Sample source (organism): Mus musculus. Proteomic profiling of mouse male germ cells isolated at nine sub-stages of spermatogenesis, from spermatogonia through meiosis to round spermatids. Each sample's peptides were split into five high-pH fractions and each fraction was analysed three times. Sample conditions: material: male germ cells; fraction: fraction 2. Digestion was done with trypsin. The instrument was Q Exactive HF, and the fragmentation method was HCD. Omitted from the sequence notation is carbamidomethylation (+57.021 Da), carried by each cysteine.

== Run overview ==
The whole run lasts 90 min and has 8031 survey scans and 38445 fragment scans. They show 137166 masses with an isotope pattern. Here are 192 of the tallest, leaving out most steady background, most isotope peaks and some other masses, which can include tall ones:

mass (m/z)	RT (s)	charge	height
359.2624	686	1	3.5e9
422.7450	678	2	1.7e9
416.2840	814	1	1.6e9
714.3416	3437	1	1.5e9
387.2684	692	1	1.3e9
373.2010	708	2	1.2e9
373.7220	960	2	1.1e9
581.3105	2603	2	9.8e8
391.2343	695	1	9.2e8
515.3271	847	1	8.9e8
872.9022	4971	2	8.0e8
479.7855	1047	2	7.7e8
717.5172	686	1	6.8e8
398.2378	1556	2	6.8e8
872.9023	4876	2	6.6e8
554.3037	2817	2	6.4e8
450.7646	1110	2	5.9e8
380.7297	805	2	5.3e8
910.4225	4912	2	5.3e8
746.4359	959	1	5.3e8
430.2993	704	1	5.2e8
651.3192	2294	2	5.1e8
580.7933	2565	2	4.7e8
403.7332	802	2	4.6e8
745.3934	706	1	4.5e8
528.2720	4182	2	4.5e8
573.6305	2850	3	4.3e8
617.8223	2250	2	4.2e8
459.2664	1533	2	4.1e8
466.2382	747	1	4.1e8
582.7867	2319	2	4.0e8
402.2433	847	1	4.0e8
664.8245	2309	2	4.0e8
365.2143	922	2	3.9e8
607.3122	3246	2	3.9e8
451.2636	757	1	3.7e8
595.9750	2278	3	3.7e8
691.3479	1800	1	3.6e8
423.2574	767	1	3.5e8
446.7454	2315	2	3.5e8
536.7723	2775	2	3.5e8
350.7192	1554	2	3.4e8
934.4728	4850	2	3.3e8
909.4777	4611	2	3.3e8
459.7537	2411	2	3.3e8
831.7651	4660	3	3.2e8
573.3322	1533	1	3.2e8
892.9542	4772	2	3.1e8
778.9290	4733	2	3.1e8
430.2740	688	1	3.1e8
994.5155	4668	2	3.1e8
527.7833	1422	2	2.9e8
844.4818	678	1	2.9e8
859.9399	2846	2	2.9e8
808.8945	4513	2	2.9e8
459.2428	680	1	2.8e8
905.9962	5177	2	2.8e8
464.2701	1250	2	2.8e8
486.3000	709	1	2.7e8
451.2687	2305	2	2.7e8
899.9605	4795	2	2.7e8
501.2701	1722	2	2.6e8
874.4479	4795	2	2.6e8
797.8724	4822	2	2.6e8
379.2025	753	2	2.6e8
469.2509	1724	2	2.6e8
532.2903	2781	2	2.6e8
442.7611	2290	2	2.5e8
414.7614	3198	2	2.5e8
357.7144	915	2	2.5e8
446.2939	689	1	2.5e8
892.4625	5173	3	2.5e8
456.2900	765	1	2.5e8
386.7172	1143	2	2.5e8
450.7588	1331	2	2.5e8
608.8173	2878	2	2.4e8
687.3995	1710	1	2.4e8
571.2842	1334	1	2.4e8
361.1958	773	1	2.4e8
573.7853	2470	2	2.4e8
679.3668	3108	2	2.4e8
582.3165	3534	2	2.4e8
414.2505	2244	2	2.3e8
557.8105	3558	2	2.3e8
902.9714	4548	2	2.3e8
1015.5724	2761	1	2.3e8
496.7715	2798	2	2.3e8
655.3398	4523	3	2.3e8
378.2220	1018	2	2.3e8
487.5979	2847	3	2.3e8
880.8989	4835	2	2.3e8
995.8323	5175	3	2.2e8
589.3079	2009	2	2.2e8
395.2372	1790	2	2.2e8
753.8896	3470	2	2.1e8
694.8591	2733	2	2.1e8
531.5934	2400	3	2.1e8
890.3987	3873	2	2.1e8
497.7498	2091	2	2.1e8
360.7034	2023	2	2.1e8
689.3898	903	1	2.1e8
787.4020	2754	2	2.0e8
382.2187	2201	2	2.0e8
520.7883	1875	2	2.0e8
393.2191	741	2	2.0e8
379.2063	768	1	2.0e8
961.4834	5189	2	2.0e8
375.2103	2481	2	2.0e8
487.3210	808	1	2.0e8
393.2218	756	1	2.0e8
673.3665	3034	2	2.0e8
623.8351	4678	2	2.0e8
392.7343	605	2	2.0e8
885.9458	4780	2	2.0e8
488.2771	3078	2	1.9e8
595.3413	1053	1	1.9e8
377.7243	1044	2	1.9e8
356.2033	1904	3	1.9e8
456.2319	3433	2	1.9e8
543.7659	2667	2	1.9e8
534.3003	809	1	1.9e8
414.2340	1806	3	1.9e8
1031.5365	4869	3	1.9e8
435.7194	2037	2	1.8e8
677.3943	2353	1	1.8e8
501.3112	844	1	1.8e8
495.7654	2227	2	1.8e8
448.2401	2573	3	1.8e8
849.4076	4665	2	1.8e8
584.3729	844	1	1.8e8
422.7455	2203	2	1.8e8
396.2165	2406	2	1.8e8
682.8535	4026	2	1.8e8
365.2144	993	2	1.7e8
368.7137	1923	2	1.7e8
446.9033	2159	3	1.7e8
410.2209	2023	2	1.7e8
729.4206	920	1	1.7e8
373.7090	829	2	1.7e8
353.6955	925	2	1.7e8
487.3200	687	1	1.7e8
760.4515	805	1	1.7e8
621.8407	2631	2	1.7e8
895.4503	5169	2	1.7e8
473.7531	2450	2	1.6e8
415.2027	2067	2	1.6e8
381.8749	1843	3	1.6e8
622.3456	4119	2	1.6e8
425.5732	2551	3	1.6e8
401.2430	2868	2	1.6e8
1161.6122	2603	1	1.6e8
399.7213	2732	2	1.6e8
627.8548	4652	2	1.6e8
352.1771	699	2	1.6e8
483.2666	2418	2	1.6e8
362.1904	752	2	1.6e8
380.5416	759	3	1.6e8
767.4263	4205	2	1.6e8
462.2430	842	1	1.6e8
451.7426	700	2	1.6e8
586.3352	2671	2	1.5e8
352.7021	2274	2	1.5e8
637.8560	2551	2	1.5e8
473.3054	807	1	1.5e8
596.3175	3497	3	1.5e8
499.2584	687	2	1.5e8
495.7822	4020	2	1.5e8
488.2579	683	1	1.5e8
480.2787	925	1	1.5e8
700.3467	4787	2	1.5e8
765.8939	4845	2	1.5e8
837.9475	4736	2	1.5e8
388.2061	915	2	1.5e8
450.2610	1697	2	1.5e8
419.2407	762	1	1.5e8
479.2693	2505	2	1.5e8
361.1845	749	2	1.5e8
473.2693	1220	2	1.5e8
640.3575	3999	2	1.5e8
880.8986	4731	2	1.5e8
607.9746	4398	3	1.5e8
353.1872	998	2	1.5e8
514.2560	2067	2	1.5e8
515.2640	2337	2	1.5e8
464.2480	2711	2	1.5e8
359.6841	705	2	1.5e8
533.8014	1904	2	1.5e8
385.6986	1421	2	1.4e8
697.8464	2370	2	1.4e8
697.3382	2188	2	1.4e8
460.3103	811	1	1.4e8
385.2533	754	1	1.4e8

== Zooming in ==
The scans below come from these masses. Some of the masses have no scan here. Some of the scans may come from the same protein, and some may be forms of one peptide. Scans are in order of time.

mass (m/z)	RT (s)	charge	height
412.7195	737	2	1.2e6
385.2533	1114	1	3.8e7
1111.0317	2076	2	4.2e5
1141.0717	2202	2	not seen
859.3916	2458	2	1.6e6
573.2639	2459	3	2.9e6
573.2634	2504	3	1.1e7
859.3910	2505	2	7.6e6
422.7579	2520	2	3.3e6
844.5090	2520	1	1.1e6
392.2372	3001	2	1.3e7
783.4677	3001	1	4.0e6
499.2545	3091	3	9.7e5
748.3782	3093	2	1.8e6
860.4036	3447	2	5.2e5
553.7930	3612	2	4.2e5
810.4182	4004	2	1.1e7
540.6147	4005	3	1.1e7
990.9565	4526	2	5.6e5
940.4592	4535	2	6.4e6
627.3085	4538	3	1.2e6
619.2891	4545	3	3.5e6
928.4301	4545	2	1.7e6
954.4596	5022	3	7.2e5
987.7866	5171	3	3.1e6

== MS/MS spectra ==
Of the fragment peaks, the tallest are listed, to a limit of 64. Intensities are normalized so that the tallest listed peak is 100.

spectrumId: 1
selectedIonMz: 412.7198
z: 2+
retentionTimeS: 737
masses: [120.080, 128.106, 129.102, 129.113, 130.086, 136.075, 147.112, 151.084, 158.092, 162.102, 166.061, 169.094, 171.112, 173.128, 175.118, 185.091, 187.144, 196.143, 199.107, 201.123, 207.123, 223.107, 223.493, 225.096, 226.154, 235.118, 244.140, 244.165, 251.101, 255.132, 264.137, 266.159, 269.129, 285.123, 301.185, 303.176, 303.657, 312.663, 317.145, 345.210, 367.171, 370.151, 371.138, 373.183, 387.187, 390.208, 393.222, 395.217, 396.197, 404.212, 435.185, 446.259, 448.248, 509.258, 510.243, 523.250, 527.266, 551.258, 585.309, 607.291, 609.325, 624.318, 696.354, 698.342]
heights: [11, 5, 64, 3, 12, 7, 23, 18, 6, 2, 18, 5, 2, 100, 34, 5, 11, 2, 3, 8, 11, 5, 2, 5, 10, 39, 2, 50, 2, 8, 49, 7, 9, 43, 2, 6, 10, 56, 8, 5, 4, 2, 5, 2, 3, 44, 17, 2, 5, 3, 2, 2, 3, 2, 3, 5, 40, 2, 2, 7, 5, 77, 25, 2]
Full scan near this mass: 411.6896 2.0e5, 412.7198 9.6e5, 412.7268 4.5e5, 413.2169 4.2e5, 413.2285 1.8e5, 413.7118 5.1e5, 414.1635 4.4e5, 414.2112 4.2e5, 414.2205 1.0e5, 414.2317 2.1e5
Call: SLPHSQR
Estimated confidence: almost certain
Source protein: Calcium homeostasis endoplasmic reticulum protein (Cherp, G5E8I8)
Peak identities: 175.118 y1, 303.176 y2, 390.208 y3, 527.266 y4, 264.137 y4^2, 624.318 y5, 312.663 y5^2, 201.123 b2, 158.092 y1-17, 373.183 y3-17, 509.258 y4-18, 510.243 y4-17, 255.132 y4-18^2, 607.291 y5-17, 303.657 y5-18^2, 173.128 a2, 207.123 internal PH-28, 225.096 internal HS, 235.118 internal PH, 129.113 imm(R)

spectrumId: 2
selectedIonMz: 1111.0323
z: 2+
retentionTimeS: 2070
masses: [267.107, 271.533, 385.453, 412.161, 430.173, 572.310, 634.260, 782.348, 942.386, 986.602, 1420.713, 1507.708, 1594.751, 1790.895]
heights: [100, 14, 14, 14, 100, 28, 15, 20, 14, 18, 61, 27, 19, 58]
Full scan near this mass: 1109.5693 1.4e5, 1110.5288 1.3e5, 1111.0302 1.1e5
Call: EHYPVSSPSSPSPPAQPGGVSR selected as M+1
Estimated confidence: about even
Source protein: Ankyrin repeat domain-containing protein 17 (Ankrd17, Q99NH0), if the peptide is right
Peak identities: 572.310 y6, 1420.713 y15, 1594.751 y17, 1790.895 y19, 267.107 b2, 430.173 b3, 412.161 b3-18, 782.348 b7-18

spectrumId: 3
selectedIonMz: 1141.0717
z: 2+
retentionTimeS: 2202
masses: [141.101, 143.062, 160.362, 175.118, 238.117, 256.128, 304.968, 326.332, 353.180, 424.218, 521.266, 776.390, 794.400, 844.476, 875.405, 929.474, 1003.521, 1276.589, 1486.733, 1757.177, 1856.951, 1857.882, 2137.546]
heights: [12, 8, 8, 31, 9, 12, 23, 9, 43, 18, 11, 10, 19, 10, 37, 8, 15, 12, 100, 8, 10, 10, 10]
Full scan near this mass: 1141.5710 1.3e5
Call: APSPAPSSVPLGSEKPSSVSQDR selected as M+1
Estimated confidence: highly likely
Source protein: Ankyrin repeat domain-containing protein 17 (Ankrd17, Q99NH0)
Peak identities: 175.118 y1, 875.405 y8, 1003.521 y9, 1276.589 y12, 1486.733 y14, 1856.951 y18, 256.128 b3, 353.180 b4, 424.218 b5, 521.266 b6, 794.400 b9, 238.117 b3-18, 776.390 b9-18, 141.101 a2

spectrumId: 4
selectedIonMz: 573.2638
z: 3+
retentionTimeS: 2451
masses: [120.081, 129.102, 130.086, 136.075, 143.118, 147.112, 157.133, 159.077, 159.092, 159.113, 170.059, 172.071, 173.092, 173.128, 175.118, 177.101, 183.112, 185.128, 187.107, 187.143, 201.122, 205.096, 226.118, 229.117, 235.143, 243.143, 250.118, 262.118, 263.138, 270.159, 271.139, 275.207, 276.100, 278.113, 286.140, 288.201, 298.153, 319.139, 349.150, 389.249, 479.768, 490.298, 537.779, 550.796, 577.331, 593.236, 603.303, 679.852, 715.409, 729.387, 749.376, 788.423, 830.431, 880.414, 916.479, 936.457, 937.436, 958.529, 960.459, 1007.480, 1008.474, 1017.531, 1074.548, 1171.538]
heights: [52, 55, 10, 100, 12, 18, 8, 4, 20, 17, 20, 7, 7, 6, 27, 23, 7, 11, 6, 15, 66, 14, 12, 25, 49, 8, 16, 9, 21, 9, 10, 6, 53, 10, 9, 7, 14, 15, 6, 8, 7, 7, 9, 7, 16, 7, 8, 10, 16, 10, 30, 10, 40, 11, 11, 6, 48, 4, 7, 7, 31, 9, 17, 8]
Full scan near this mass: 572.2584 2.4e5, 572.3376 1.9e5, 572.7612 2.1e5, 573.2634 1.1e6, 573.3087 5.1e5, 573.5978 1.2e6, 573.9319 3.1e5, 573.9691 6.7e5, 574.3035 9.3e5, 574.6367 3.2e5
Call: VEGFNYAGMGN[Deamidated]STNKK
Estimated confidence: highly likely
Source protein: ATP-dependent RNA helicase A (Dhx9, O70133)
Peak identities: 147.112 y1, 275.207 y2, 389.249 y3, 490.298 y4, 577.331 y5, 749.376 y7, 880.414 y8, 937.436 y9, 1008.474 y10, 1171.538 y11, 229.117 b2, 286.140 b3, 129.102 y1-18, 130.086 y1-17, 201.122 a2, 319.139 internal GFN, 349.150 internal NYA, 120.081 imm(F), 136.075 imm(Y)

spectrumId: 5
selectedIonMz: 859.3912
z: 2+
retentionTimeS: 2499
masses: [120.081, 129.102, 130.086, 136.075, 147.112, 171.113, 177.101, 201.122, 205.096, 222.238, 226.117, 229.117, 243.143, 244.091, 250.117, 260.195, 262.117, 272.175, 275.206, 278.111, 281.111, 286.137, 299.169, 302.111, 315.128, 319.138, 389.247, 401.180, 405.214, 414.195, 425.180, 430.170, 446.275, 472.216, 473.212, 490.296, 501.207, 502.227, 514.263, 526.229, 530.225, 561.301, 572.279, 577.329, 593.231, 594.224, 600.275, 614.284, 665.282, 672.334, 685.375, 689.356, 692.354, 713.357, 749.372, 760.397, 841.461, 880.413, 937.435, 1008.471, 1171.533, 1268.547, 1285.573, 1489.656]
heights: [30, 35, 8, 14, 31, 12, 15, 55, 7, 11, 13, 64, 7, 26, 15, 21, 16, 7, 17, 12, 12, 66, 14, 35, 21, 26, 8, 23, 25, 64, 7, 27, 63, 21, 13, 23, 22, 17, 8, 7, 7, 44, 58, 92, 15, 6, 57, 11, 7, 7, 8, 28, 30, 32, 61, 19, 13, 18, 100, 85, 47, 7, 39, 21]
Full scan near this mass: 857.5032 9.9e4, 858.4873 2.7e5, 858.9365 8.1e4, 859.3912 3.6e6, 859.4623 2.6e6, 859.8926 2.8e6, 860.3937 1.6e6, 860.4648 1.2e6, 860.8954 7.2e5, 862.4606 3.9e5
Same neutral mass as scan 4, in a different charge state. Recurring here: that scan's y3, y4, y5, y7, y8, y9, y10 and y11.
Call: VEGFNYAGMGN[Deamidated]STNKK
Estimated confidence: almost certain
Source protein: ATP-dependent RNA helicase A (Dhx9, O70133)
Peak identities: 147.112 y1, 275.206 y2, 389.247 y3, 490.296 y4, 577.329 y5, 692.354 y6, 749.372 y7, 880.413 y8, 937.435 y9, 1008.471 y10, 1171.533 y11, 1285.573 y12, 1489.656 y14, 229.117 b2, 286.137 b3, 129.102 y1-18, 130.086 y1-17, 1268.547 y12-17, 530.225 b5-17, 201.122 a2, 177.101 internal GF-28, 205.096 internal GF, 243.143 internal NK, 250.117 internal NY-28, 262.117 internal FN, 278.111 internal NY, 319.138 internal GFN, 425.180 internal FNY, 120.081 imm(F), 136.075 imm(Y)

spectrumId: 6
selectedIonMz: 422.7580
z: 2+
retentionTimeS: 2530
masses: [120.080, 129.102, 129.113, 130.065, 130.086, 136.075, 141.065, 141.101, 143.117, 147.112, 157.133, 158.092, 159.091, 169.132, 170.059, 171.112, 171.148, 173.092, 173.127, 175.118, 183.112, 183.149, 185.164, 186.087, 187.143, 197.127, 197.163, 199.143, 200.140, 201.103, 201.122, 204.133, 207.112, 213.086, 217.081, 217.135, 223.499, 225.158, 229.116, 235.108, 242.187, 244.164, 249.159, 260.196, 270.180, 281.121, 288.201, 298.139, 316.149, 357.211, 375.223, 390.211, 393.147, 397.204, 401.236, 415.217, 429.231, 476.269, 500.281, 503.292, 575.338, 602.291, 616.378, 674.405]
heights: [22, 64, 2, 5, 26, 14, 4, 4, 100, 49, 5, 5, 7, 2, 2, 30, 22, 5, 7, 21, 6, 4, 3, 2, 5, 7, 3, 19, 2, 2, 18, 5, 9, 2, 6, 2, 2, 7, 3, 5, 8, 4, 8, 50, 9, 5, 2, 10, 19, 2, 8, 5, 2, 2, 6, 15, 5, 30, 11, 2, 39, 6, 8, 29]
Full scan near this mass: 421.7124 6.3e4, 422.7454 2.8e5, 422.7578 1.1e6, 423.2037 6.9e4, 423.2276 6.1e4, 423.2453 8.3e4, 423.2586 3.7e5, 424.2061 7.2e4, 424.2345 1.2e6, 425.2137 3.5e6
Call: GLVVTDIK
Estimated confidence: almost certain
Source protein: Chitinase domain-containing protein 1 (Chid1, Q922Q9)
Peak identities: 147.112 y1, 260.196 y2, 375.223 y3, 476.269 y4, 575.338 y5, 674.405 y6, 171.112 b2, 270.180 b3, 129.102 y1-18, 130.086 y1-17, 357.211 y3-18, 143.117 a2, 242.187 a3, 171.148 internal VV-28, 173.127 internal VT-28, 183.112 internal VT-18, 199.143 internal VV, 201.122 internal VT, 217.081 internal TD, 229.116 internal DI, 298.139 internal VTD-18, 316.149 internal VTD, 415.217 internal VVTD, 429.231 internal VTDI

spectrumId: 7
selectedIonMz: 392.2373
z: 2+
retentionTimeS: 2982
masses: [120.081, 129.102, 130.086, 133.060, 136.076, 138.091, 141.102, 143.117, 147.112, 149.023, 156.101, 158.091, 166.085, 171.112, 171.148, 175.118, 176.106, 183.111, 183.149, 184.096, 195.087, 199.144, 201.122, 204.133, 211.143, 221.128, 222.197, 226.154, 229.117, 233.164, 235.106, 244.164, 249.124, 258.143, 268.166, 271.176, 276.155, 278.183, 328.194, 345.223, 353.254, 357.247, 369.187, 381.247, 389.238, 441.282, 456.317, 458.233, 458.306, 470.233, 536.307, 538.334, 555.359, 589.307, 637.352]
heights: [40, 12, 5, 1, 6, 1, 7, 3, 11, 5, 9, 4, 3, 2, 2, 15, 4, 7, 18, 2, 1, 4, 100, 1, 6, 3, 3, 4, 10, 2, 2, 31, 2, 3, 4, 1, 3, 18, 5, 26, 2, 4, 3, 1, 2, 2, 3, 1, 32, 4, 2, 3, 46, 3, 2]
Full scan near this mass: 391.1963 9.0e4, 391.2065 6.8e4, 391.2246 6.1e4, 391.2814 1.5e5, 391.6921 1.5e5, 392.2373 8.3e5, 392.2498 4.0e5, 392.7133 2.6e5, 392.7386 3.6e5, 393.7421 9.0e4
Call: DIPLGIR
Estimated confidence: highly likely
Source protein: Nuclear protein localization protein 4 homolog (Nploc4, P60670)
Peak identities: 175.118 y1, 345.223 y3, 458.306 y4, 555.359 y5, 278.183 y5^2, 229.117 b2, 158.091 y1-17, 271.176 y2-17, 328.194 y3-17, 441.282 y4-17, 538.334 y5-17, 201.122 a2, 143.117 internal LG-28, 171.112 internal LG, 183.149 internal IP-28, 211.143 internal IP, 268.166 internal PLG, 381.247 internal IPLG

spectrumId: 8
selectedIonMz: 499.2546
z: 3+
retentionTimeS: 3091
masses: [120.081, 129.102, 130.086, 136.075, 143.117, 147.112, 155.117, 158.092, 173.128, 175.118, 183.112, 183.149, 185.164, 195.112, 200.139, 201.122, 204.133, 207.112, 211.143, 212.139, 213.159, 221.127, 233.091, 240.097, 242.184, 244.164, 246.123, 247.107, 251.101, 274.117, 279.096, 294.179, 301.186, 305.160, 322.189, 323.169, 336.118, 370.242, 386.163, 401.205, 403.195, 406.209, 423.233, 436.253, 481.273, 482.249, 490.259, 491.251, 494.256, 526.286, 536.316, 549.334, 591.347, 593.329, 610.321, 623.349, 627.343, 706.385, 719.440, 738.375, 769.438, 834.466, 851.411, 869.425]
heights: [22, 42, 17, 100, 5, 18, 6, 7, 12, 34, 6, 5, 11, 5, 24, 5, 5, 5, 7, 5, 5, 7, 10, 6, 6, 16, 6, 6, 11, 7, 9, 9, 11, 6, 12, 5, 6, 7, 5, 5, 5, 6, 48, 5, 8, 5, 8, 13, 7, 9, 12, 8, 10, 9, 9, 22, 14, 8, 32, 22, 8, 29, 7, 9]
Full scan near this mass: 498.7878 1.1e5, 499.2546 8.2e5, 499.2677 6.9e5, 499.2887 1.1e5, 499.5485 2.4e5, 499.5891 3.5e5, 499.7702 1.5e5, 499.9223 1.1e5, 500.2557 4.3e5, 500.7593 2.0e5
Call: KLQQEMDSLTFR
Estimated confidence: almost certain
Source protein: Protein phosphatase 1 regulatory subunit 21 (Ppp1r21, Q3TDD9)
Peak identities: 175.118 y1, 322.189 y2, 423.233 y3, 536.316 y4, 623.349 y5, 738.375 y6, 242.184 b2, 370.242 b3, 627.343 b5, 158.092 y1-17, 305.160 y2-17, 406.209 y3-17, 851.411 y7-18, 481.273 b4-17, 610.321 b5-17, 386.163 internal QQE, 120.081 imm(F)

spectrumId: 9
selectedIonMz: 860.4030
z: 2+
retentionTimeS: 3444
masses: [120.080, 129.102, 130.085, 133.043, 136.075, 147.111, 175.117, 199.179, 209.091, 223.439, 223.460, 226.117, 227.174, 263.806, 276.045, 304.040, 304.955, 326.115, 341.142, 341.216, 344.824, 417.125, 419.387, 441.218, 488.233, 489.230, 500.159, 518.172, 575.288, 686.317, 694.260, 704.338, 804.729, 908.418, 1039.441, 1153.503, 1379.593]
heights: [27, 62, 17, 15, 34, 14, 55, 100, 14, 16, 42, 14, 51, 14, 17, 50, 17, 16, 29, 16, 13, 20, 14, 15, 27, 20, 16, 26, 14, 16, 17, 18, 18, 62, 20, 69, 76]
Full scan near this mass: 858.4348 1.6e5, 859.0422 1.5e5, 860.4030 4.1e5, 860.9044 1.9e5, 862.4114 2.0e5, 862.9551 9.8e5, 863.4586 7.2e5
Call: LINPENMGFEQSGQR
Estimated confidence: almost certain
Source protein: Sacsin (Sacs, Q9JLC8)
Peak identities: 175.117 y1, 575.288 y5, 704.338 y6, 908.418 y8, 1153.503 y10, 1379.593 y12, 227.174 b2, 341.216 b3, 686.317 y6-18, 199.179 a2, 341.142 internal NPE, 120.080 imm(F)

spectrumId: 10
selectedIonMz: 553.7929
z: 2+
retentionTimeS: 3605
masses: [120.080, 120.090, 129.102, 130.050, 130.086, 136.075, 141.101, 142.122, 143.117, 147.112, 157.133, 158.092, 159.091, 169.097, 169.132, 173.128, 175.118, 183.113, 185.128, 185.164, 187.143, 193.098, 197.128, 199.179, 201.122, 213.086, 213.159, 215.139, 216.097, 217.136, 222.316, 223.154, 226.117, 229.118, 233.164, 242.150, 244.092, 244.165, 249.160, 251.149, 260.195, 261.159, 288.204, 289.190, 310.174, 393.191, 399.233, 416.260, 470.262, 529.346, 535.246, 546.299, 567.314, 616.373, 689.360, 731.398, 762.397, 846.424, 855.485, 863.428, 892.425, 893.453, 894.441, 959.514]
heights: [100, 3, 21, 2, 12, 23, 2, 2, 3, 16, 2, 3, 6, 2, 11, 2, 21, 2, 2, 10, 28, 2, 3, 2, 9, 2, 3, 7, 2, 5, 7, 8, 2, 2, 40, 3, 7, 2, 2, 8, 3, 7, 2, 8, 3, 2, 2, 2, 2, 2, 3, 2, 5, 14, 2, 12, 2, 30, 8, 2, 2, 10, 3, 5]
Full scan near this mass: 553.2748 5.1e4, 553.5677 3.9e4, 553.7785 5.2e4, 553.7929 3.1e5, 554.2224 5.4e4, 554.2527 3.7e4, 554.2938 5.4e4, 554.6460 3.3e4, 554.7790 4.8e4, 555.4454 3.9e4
Call: FLDDSILQR
Estimated confidence: almost certain
Source protein: Sacsin (Sacs, Q9JLC8)
Peak identities: 175.118 y1, 416.260 y3, 529.346 y4, 616.373 y5, 731.398 y6, 846.424 y7, 959.514 y8, 261.159 b2, 158.092 y1-17, 399.233 y3-17, 233.164 a2, 173.128 internal SI-28, 183.113 internal SI-18, 201.122 internal SI, 229.118 internal LD, 242.150 internal LQ, 120.080 imm(F)

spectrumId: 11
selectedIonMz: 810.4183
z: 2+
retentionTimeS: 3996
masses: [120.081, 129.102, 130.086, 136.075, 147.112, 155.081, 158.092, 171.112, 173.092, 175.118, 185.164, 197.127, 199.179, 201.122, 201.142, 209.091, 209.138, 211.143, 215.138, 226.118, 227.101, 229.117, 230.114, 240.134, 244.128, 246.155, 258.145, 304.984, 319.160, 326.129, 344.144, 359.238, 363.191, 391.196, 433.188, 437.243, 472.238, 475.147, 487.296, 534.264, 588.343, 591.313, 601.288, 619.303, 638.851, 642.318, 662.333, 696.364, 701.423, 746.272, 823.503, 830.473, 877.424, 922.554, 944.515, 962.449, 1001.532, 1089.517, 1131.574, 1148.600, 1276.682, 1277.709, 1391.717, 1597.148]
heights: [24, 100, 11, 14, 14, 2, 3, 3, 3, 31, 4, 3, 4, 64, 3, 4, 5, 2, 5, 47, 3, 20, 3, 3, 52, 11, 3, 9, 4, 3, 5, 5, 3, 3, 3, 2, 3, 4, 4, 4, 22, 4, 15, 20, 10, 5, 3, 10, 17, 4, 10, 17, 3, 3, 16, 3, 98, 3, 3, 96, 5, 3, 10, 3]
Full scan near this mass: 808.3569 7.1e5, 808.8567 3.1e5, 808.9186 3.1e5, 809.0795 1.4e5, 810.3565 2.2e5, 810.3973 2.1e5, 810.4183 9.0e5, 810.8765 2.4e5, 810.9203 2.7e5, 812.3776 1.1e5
Call: DIDKFGNEITQLAR
Estimated confidence: almost certain
Source protein: Nuclear protein localization protein 4 homolog (Nploc4, P60670)
Peak identities: 175.118 y1, 246.155 y2, 359.238 y3, 487.296 y4, 588.343 y5, 701.423 y6, 830.473 y7, 944.515 y8, 1001.532 y9, 1148.600 y10, 638.851 y11^2, 1391.717 y12, 696.364 y12^2, 229.117 b2, 344.144 b3, 472.238 b4, 619.303 b5, 158.092 y1-17, 1131.574 y10-17, 201.122 a2, 591.313 a5, 197.127 internal IT-18, 215.138 internal IT, 230.114 internal TQ, 244.128 internal DK, 391.196 internal DKF, 120.081 imm(F)

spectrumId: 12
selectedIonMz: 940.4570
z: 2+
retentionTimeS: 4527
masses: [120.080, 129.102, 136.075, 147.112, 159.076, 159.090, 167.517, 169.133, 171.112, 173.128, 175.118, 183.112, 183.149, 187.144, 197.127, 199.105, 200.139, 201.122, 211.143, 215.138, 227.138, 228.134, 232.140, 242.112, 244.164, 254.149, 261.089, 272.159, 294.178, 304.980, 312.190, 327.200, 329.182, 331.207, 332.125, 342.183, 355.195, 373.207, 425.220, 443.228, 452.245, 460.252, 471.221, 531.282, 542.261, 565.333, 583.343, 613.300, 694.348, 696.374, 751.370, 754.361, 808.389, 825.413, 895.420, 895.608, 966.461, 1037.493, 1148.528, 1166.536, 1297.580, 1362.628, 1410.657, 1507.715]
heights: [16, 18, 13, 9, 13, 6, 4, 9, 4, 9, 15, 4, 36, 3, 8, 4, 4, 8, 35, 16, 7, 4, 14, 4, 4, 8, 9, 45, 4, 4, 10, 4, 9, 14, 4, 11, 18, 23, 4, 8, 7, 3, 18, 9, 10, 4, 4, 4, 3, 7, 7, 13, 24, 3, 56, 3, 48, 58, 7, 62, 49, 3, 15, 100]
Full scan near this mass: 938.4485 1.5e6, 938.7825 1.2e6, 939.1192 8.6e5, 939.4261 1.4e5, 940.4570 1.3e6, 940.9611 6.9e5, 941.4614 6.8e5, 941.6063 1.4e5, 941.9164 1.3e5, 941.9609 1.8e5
Call: TGLTPLMEAASGGYAEVGR
Estimated confidence: almost certain
Source protein: Ankyrin repeat domain-containing protein 17 (Ankrd17, Q99NH0)
Peak identities: 175.118 y1, 232.140 y2, 331.207 y3, 460.252 y4, 531.282 y5, 694.348 y6, 751.370 y7, 808.389 y8, 895.420 y9, 966.461 y10, 1037.493 y11, 1166.536 y12, 1297.580 y13, 1410.657 y14, 1507.715 y15, 754.361 y15^2, 159.076 b2, 272.159 b3, 373.207 b4, 583.343 b6, 443.228 y4-17, 1148.528 y12-18, 254.149 b3-18, 355.195 b4-18, 452.245 b5-18, 565.333 b6-18, 696.374 b7-18, 825.413 b8-18, 244.164 a3, 171.112 internal GL, 183.149 internal PL-28, 187.144 internal LT-28, 197.127 internal LT-18, 199.105 internal TP, 211.143 internal PL, 215.138 internal LT, 261.089 internal ME, 294.178 internal LTP-18, 312.190 internal LTP, 332.125 internal MEA, 342.183 internal PLM, 542.261 internal PLMEA, 613.300 internal PLMEAA, 136.075 imm(Y)

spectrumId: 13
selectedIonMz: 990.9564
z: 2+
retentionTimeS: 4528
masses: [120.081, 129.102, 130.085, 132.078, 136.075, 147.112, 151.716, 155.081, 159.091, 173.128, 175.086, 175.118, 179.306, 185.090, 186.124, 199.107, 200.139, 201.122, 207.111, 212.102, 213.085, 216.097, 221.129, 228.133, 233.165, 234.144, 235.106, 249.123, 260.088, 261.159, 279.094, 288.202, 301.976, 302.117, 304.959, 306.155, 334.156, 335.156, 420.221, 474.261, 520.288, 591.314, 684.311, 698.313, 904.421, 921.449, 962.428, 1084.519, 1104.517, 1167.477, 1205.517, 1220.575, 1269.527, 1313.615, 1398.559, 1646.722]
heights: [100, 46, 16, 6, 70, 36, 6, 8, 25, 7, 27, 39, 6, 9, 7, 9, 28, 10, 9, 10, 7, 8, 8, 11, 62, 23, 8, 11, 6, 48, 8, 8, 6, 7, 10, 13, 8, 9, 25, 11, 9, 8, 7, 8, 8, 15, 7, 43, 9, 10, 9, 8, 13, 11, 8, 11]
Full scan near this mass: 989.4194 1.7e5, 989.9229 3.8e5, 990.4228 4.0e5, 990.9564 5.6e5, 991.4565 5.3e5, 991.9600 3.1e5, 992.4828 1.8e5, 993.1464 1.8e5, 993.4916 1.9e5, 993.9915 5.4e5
Call: FLYDETQYGTETLWSK
Estimated confidence: highly likely
Source protein: Sacsin (Sacs, Q9JLC8)
Peak identities: 147.112 y1, 234.144 y2, 420.221 y3, 921.449 y8, 1084.519 y9, 1313.615 y11, 261.159 b2, 129.102 y1-18, 130.085 y1-17, 904.421 y8-17, 233.165 a2, 279.094 internal YD, 120.081 imm(F), 136.075 imm(Y), 159.091 imm(W)

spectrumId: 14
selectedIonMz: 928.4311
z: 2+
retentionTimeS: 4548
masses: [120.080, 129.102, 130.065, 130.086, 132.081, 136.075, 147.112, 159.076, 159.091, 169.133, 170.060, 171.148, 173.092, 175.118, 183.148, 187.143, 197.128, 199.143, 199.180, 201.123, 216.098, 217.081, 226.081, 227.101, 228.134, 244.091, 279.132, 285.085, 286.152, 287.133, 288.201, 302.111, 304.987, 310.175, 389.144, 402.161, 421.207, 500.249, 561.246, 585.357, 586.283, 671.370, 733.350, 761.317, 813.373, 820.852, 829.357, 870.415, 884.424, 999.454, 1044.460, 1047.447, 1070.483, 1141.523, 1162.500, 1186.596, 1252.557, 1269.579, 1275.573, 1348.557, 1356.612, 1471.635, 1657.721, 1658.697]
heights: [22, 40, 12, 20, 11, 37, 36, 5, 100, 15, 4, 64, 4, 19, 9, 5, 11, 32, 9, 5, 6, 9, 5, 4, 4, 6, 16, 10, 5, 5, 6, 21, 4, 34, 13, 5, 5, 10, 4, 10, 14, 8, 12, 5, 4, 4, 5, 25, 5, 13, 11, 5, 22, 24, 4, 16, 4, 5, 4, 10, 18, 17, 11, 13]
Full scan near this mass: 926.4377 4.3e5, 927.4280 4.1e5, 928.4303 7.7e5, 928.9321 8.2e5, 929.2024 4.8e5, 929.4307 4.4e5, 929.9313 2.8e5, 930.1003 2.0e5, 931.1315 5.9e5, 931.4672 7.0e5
Call: VVWDSQAAEHFFEYK
Estimated confidence: almost certain
Source protein: Chitinase domain-containing protein 1 (Chid1, Q922Q9)
Peak identities: 147.112 y1, 310.175 y2, 586.283 y4, 733.350 y5, 870.415 y6, 999.454 y7, 1070.483 y8, 1141.523 y9, 1269.579 y10, 1356.612 y11, 1471.635 y12, 1657.721 y13, 829.357 y13^2, 199.143 b2, 500.249 b4, 129.102 y1-18, 130.086 y1-17, 421.207 y3-18, 820.852 y13-17^2, 1252.557 b11-18, 171.148 a2, 216.098 internal SQ, 286.152 internal VW, 287.133 internal SQA, 302.111 internal WD, 389.144 internal WDS, 402.161 internal DSQA, 561.246 internal EHFF, 120.080 imm(F), 136.075 imm(Y), 159.091 imm(W)

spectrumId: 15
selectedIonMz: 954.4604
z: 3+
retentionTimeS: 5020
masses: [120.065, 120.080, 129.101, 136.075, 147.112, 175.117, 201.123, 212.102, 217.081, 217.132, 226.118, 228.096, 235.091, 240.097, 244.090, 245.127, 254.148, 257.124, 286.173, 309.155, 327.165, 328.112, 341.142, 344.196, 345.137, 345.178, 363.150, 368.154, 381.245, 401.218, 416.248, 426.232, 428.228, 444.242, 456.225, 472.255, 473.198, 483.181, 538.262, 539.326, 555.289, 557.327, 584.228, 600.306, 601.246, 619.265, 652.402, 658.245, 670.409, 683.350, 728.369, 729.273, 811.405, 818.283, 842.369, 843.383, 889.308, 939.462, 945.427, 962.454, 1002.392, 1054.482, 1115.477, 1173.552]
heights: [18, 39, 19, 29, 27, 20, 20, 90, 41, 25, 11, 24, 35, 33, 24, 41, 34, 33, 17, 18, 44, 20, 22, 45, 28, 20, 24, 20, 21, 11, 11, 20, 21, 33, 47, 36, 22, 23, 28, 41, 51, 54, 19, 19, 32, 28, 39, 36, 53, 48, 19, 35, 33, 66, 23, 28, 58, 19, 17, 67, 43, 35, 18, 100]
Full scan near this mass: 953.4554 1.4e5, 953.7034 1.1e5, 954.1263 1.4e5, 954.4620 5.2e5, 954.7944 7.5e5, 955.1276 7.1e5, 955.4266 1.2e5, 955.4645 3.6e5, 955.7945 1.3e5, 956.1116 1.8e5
Call: GTSVVLICPQDGM[Oxidation]EAIPNPFVQQQDT selected as M+1
Estimated confidence: highly likely
Source protein: U6 snRNA-associated Sm-like protein LSm7 (Lsm7, Q9CQQ8)
Peak identities: 120.065 y1, 235.091 y2, 363.150 y3, 619.265 y5, 962.454 y8, 1173.552 y10, 345.178 b4, 444.242 b5, 557.327 b6, 670.409 b7, 217.081 y2-18, 345.137 y3-18, 473.198 y4-18, 601.246 y5-18, 945.427 y8-17, 228.096 b3-18, 327.165 b4-18, 426.232 b5-18, 652.402 b7-18, 416.248 a5, 286.173 internal SVV, 309.155 internal PNP, 341.142 internal PQD, 344.196 internal PFV, 456.225 internal PNPF, 472.255 internal PFVQ, 555.289 internal PNPFV, 683.350 internal PNPFVQ, 728.369 internal PFVQQQ, 120.080 imm(F)

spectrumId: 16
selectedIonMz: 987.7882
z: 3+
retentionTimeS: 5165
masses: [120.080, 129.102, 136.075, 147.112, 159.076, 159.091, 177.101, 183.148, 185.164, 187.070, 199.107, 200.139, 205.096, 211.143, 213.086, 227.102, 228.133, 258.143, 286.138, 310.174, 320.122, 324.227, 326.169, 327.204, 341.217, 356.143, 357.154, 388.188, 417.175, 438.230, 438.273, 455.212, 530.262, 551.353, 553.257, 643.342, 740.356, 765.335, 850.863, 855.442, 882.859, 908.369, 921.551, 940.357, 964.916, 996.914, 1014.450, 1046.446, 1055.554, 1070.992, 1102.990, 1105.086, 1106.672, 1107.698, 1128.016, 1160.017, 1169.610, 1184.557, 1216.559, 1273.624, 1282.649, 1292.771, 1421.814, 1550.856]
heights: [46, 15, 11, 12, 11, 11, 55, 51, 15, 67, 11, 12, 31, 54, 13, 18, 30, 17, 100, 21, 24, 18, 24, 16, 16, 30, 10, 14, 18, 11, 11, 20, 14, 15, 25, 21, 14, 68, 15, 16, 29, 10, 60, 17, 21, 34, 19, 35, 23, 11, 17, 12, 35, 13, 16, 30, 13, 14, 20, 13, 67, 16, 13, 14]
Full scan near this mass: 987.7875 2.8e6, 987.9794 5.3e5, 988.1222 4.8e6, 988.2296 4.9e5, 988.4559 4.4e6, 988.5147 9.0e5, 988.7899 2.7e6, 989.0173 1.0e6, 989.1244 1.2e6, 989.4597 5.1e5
Call: GFDPLLNLVLDGTM[Oxidation]EYMRDPDDQYK
Estimated confidence: about even
Not ruled out: GFDPLLNLVLDGTMEYM[Oxidation]RDPDDQYK - about even
Source protein: U6 snRNA-associated Sm-like protein LSm7 (Lsm7, Q9CQQ8)
Peak identities, taking the likeliest candidate: 147.112 y1, 310.174 y2, 438.230 y3, 553.257 y4, 765.335 y6, 882.859 y14^2, 996.914 y16^2, 1046.446 y17^2, 1102.990 y18^2, 1160.017 y19^2, 1216.559 y20^2, 205.096 b2, 320.122 b3, 417.175 b4, 530.262 b5, 643.342 b6, 129.102 y1-18, 850.863 y14-64^2, 964.916 y16-64^2, 1014.450 y17-64^2, 1070.992 y18-64^2, 1128.016 y19-64^2, 1184.557 y20-64^2, 740.356 b7-17, 177.101 a2, 286.138 internal LDG, 324.227 internal PLL, 326.169 internal DPL, 327.204 internal NLV, 341.217 internal LLN, 551.353 internal PLLNL, 120.080 imm(F), 136.075 imm(Y)

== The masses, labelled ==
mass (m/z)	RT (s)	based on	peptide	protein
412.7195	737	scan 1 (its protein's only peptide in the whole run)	SLPHSQR	Cherp (rests on one peptide)
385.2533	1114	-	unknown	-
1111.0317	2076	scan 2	EHYPVSSPSSPSPPAQPGGVSR selected as M+1 (uncertain)	Ankrd17, if the peptide is right
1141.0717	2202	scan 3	APSPAPSSVPLGSEKPSSVSQDR selected as M+1	Ankrd17
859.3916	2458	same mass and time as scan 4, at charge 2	VEGFNYAGMGN[Deamidated]STNKK	Dhx9
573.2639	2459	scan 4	VEGFNYAGMGN[Deamidated]STNKK	Dhx9
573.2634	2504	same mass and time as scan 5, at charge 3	VEGFNYAGMGN[Deamidated]STNKK	Dhx9
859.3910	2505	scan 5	VEGFNYAGMGN[Deamidated]STNKK	Dhx9
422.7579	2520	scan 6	GLVVTDIK	Chid1
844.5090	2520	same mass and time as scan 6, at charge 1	GLVVTDIK	Chid1
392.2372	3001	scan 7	DIPLGIR	Nploc4
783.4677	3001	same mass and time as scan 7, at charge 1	DIPLGIR	Nploc4
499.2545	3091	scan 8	KLQQEMDSLTFR	Ppp1r21
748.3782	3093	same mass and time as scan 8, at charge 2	KLQQEMDSLTFR	Ppp1r21
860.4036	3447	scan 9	LINPENMGFEQSGQR	Sacs
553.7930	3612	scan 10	FLDDSILQR	Sacs
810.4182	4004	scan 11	DIDKFGNEITQLAR	Nploc4
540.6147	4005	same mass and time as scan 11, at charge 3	DIDKFGNEITQLAR	Nploc4
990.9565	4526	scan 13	FLYDETQYGTETLWSK	Sacs
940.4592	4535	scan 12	TGLTPLMEAASGGYAEVGR	Ankrd17
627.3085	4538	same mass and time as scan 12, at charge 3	TGLTPLMEAASGGYAEVGR	Ankrd17
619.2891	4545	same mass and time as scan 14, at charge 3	VVWDSQAAEHFFEYK	Chid1
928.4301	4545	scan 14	VVWDSQAAEHFFEYK	Chid1
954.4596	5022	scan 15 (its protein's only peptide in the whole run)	GTSVVLICPQDGM[Oxidation]EAIPNPFVQQQDT selected as M+1	Lsm7 (rests on one peptide)
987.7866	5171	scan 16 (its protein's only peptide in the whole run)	GFDPLLNLVLDGTM[Oxidation]EYMRDPDDQYK (site uncertain)	Lsm7 (rests on one peptide)

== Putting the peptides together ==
- Scans 3 and 12: 2 peptides of Ankyrin repeat domain-containing protein 17 (Ankrd17, Q99NH0). These scans cover residues 1280-1298 and 2399-2421 of its 2603 residues. Scan 2 may belong here too.
- Scans 6 and 14: 2 peptides of Chitinase domain-containing protein 1 (Chid1, Q922Q9). These scans cover residues 49-56 and 332-346 of its 393 residues.
- Scans 7 and 11: 2 peptides of Nuclear protein localization protein 4 homolog (Nploc4, P60670). These scans cover residues 261-267 and 428-441 of its 608 residues.
- Scans 9, 10 and 13: 3 peptides of Sacsin (Sacs, Q9JLC8). These scans cover residues 131-146, 1445-1459 and 1995-2003 of its 4582 residues.
- Scans 15 and 16: 2 peptides of U6 snRNA-associated Sm-like protein LSm7 (Lsm7, Q9CQQ8). These scans cover residues 39-63 and 78-103 of its 103 residues.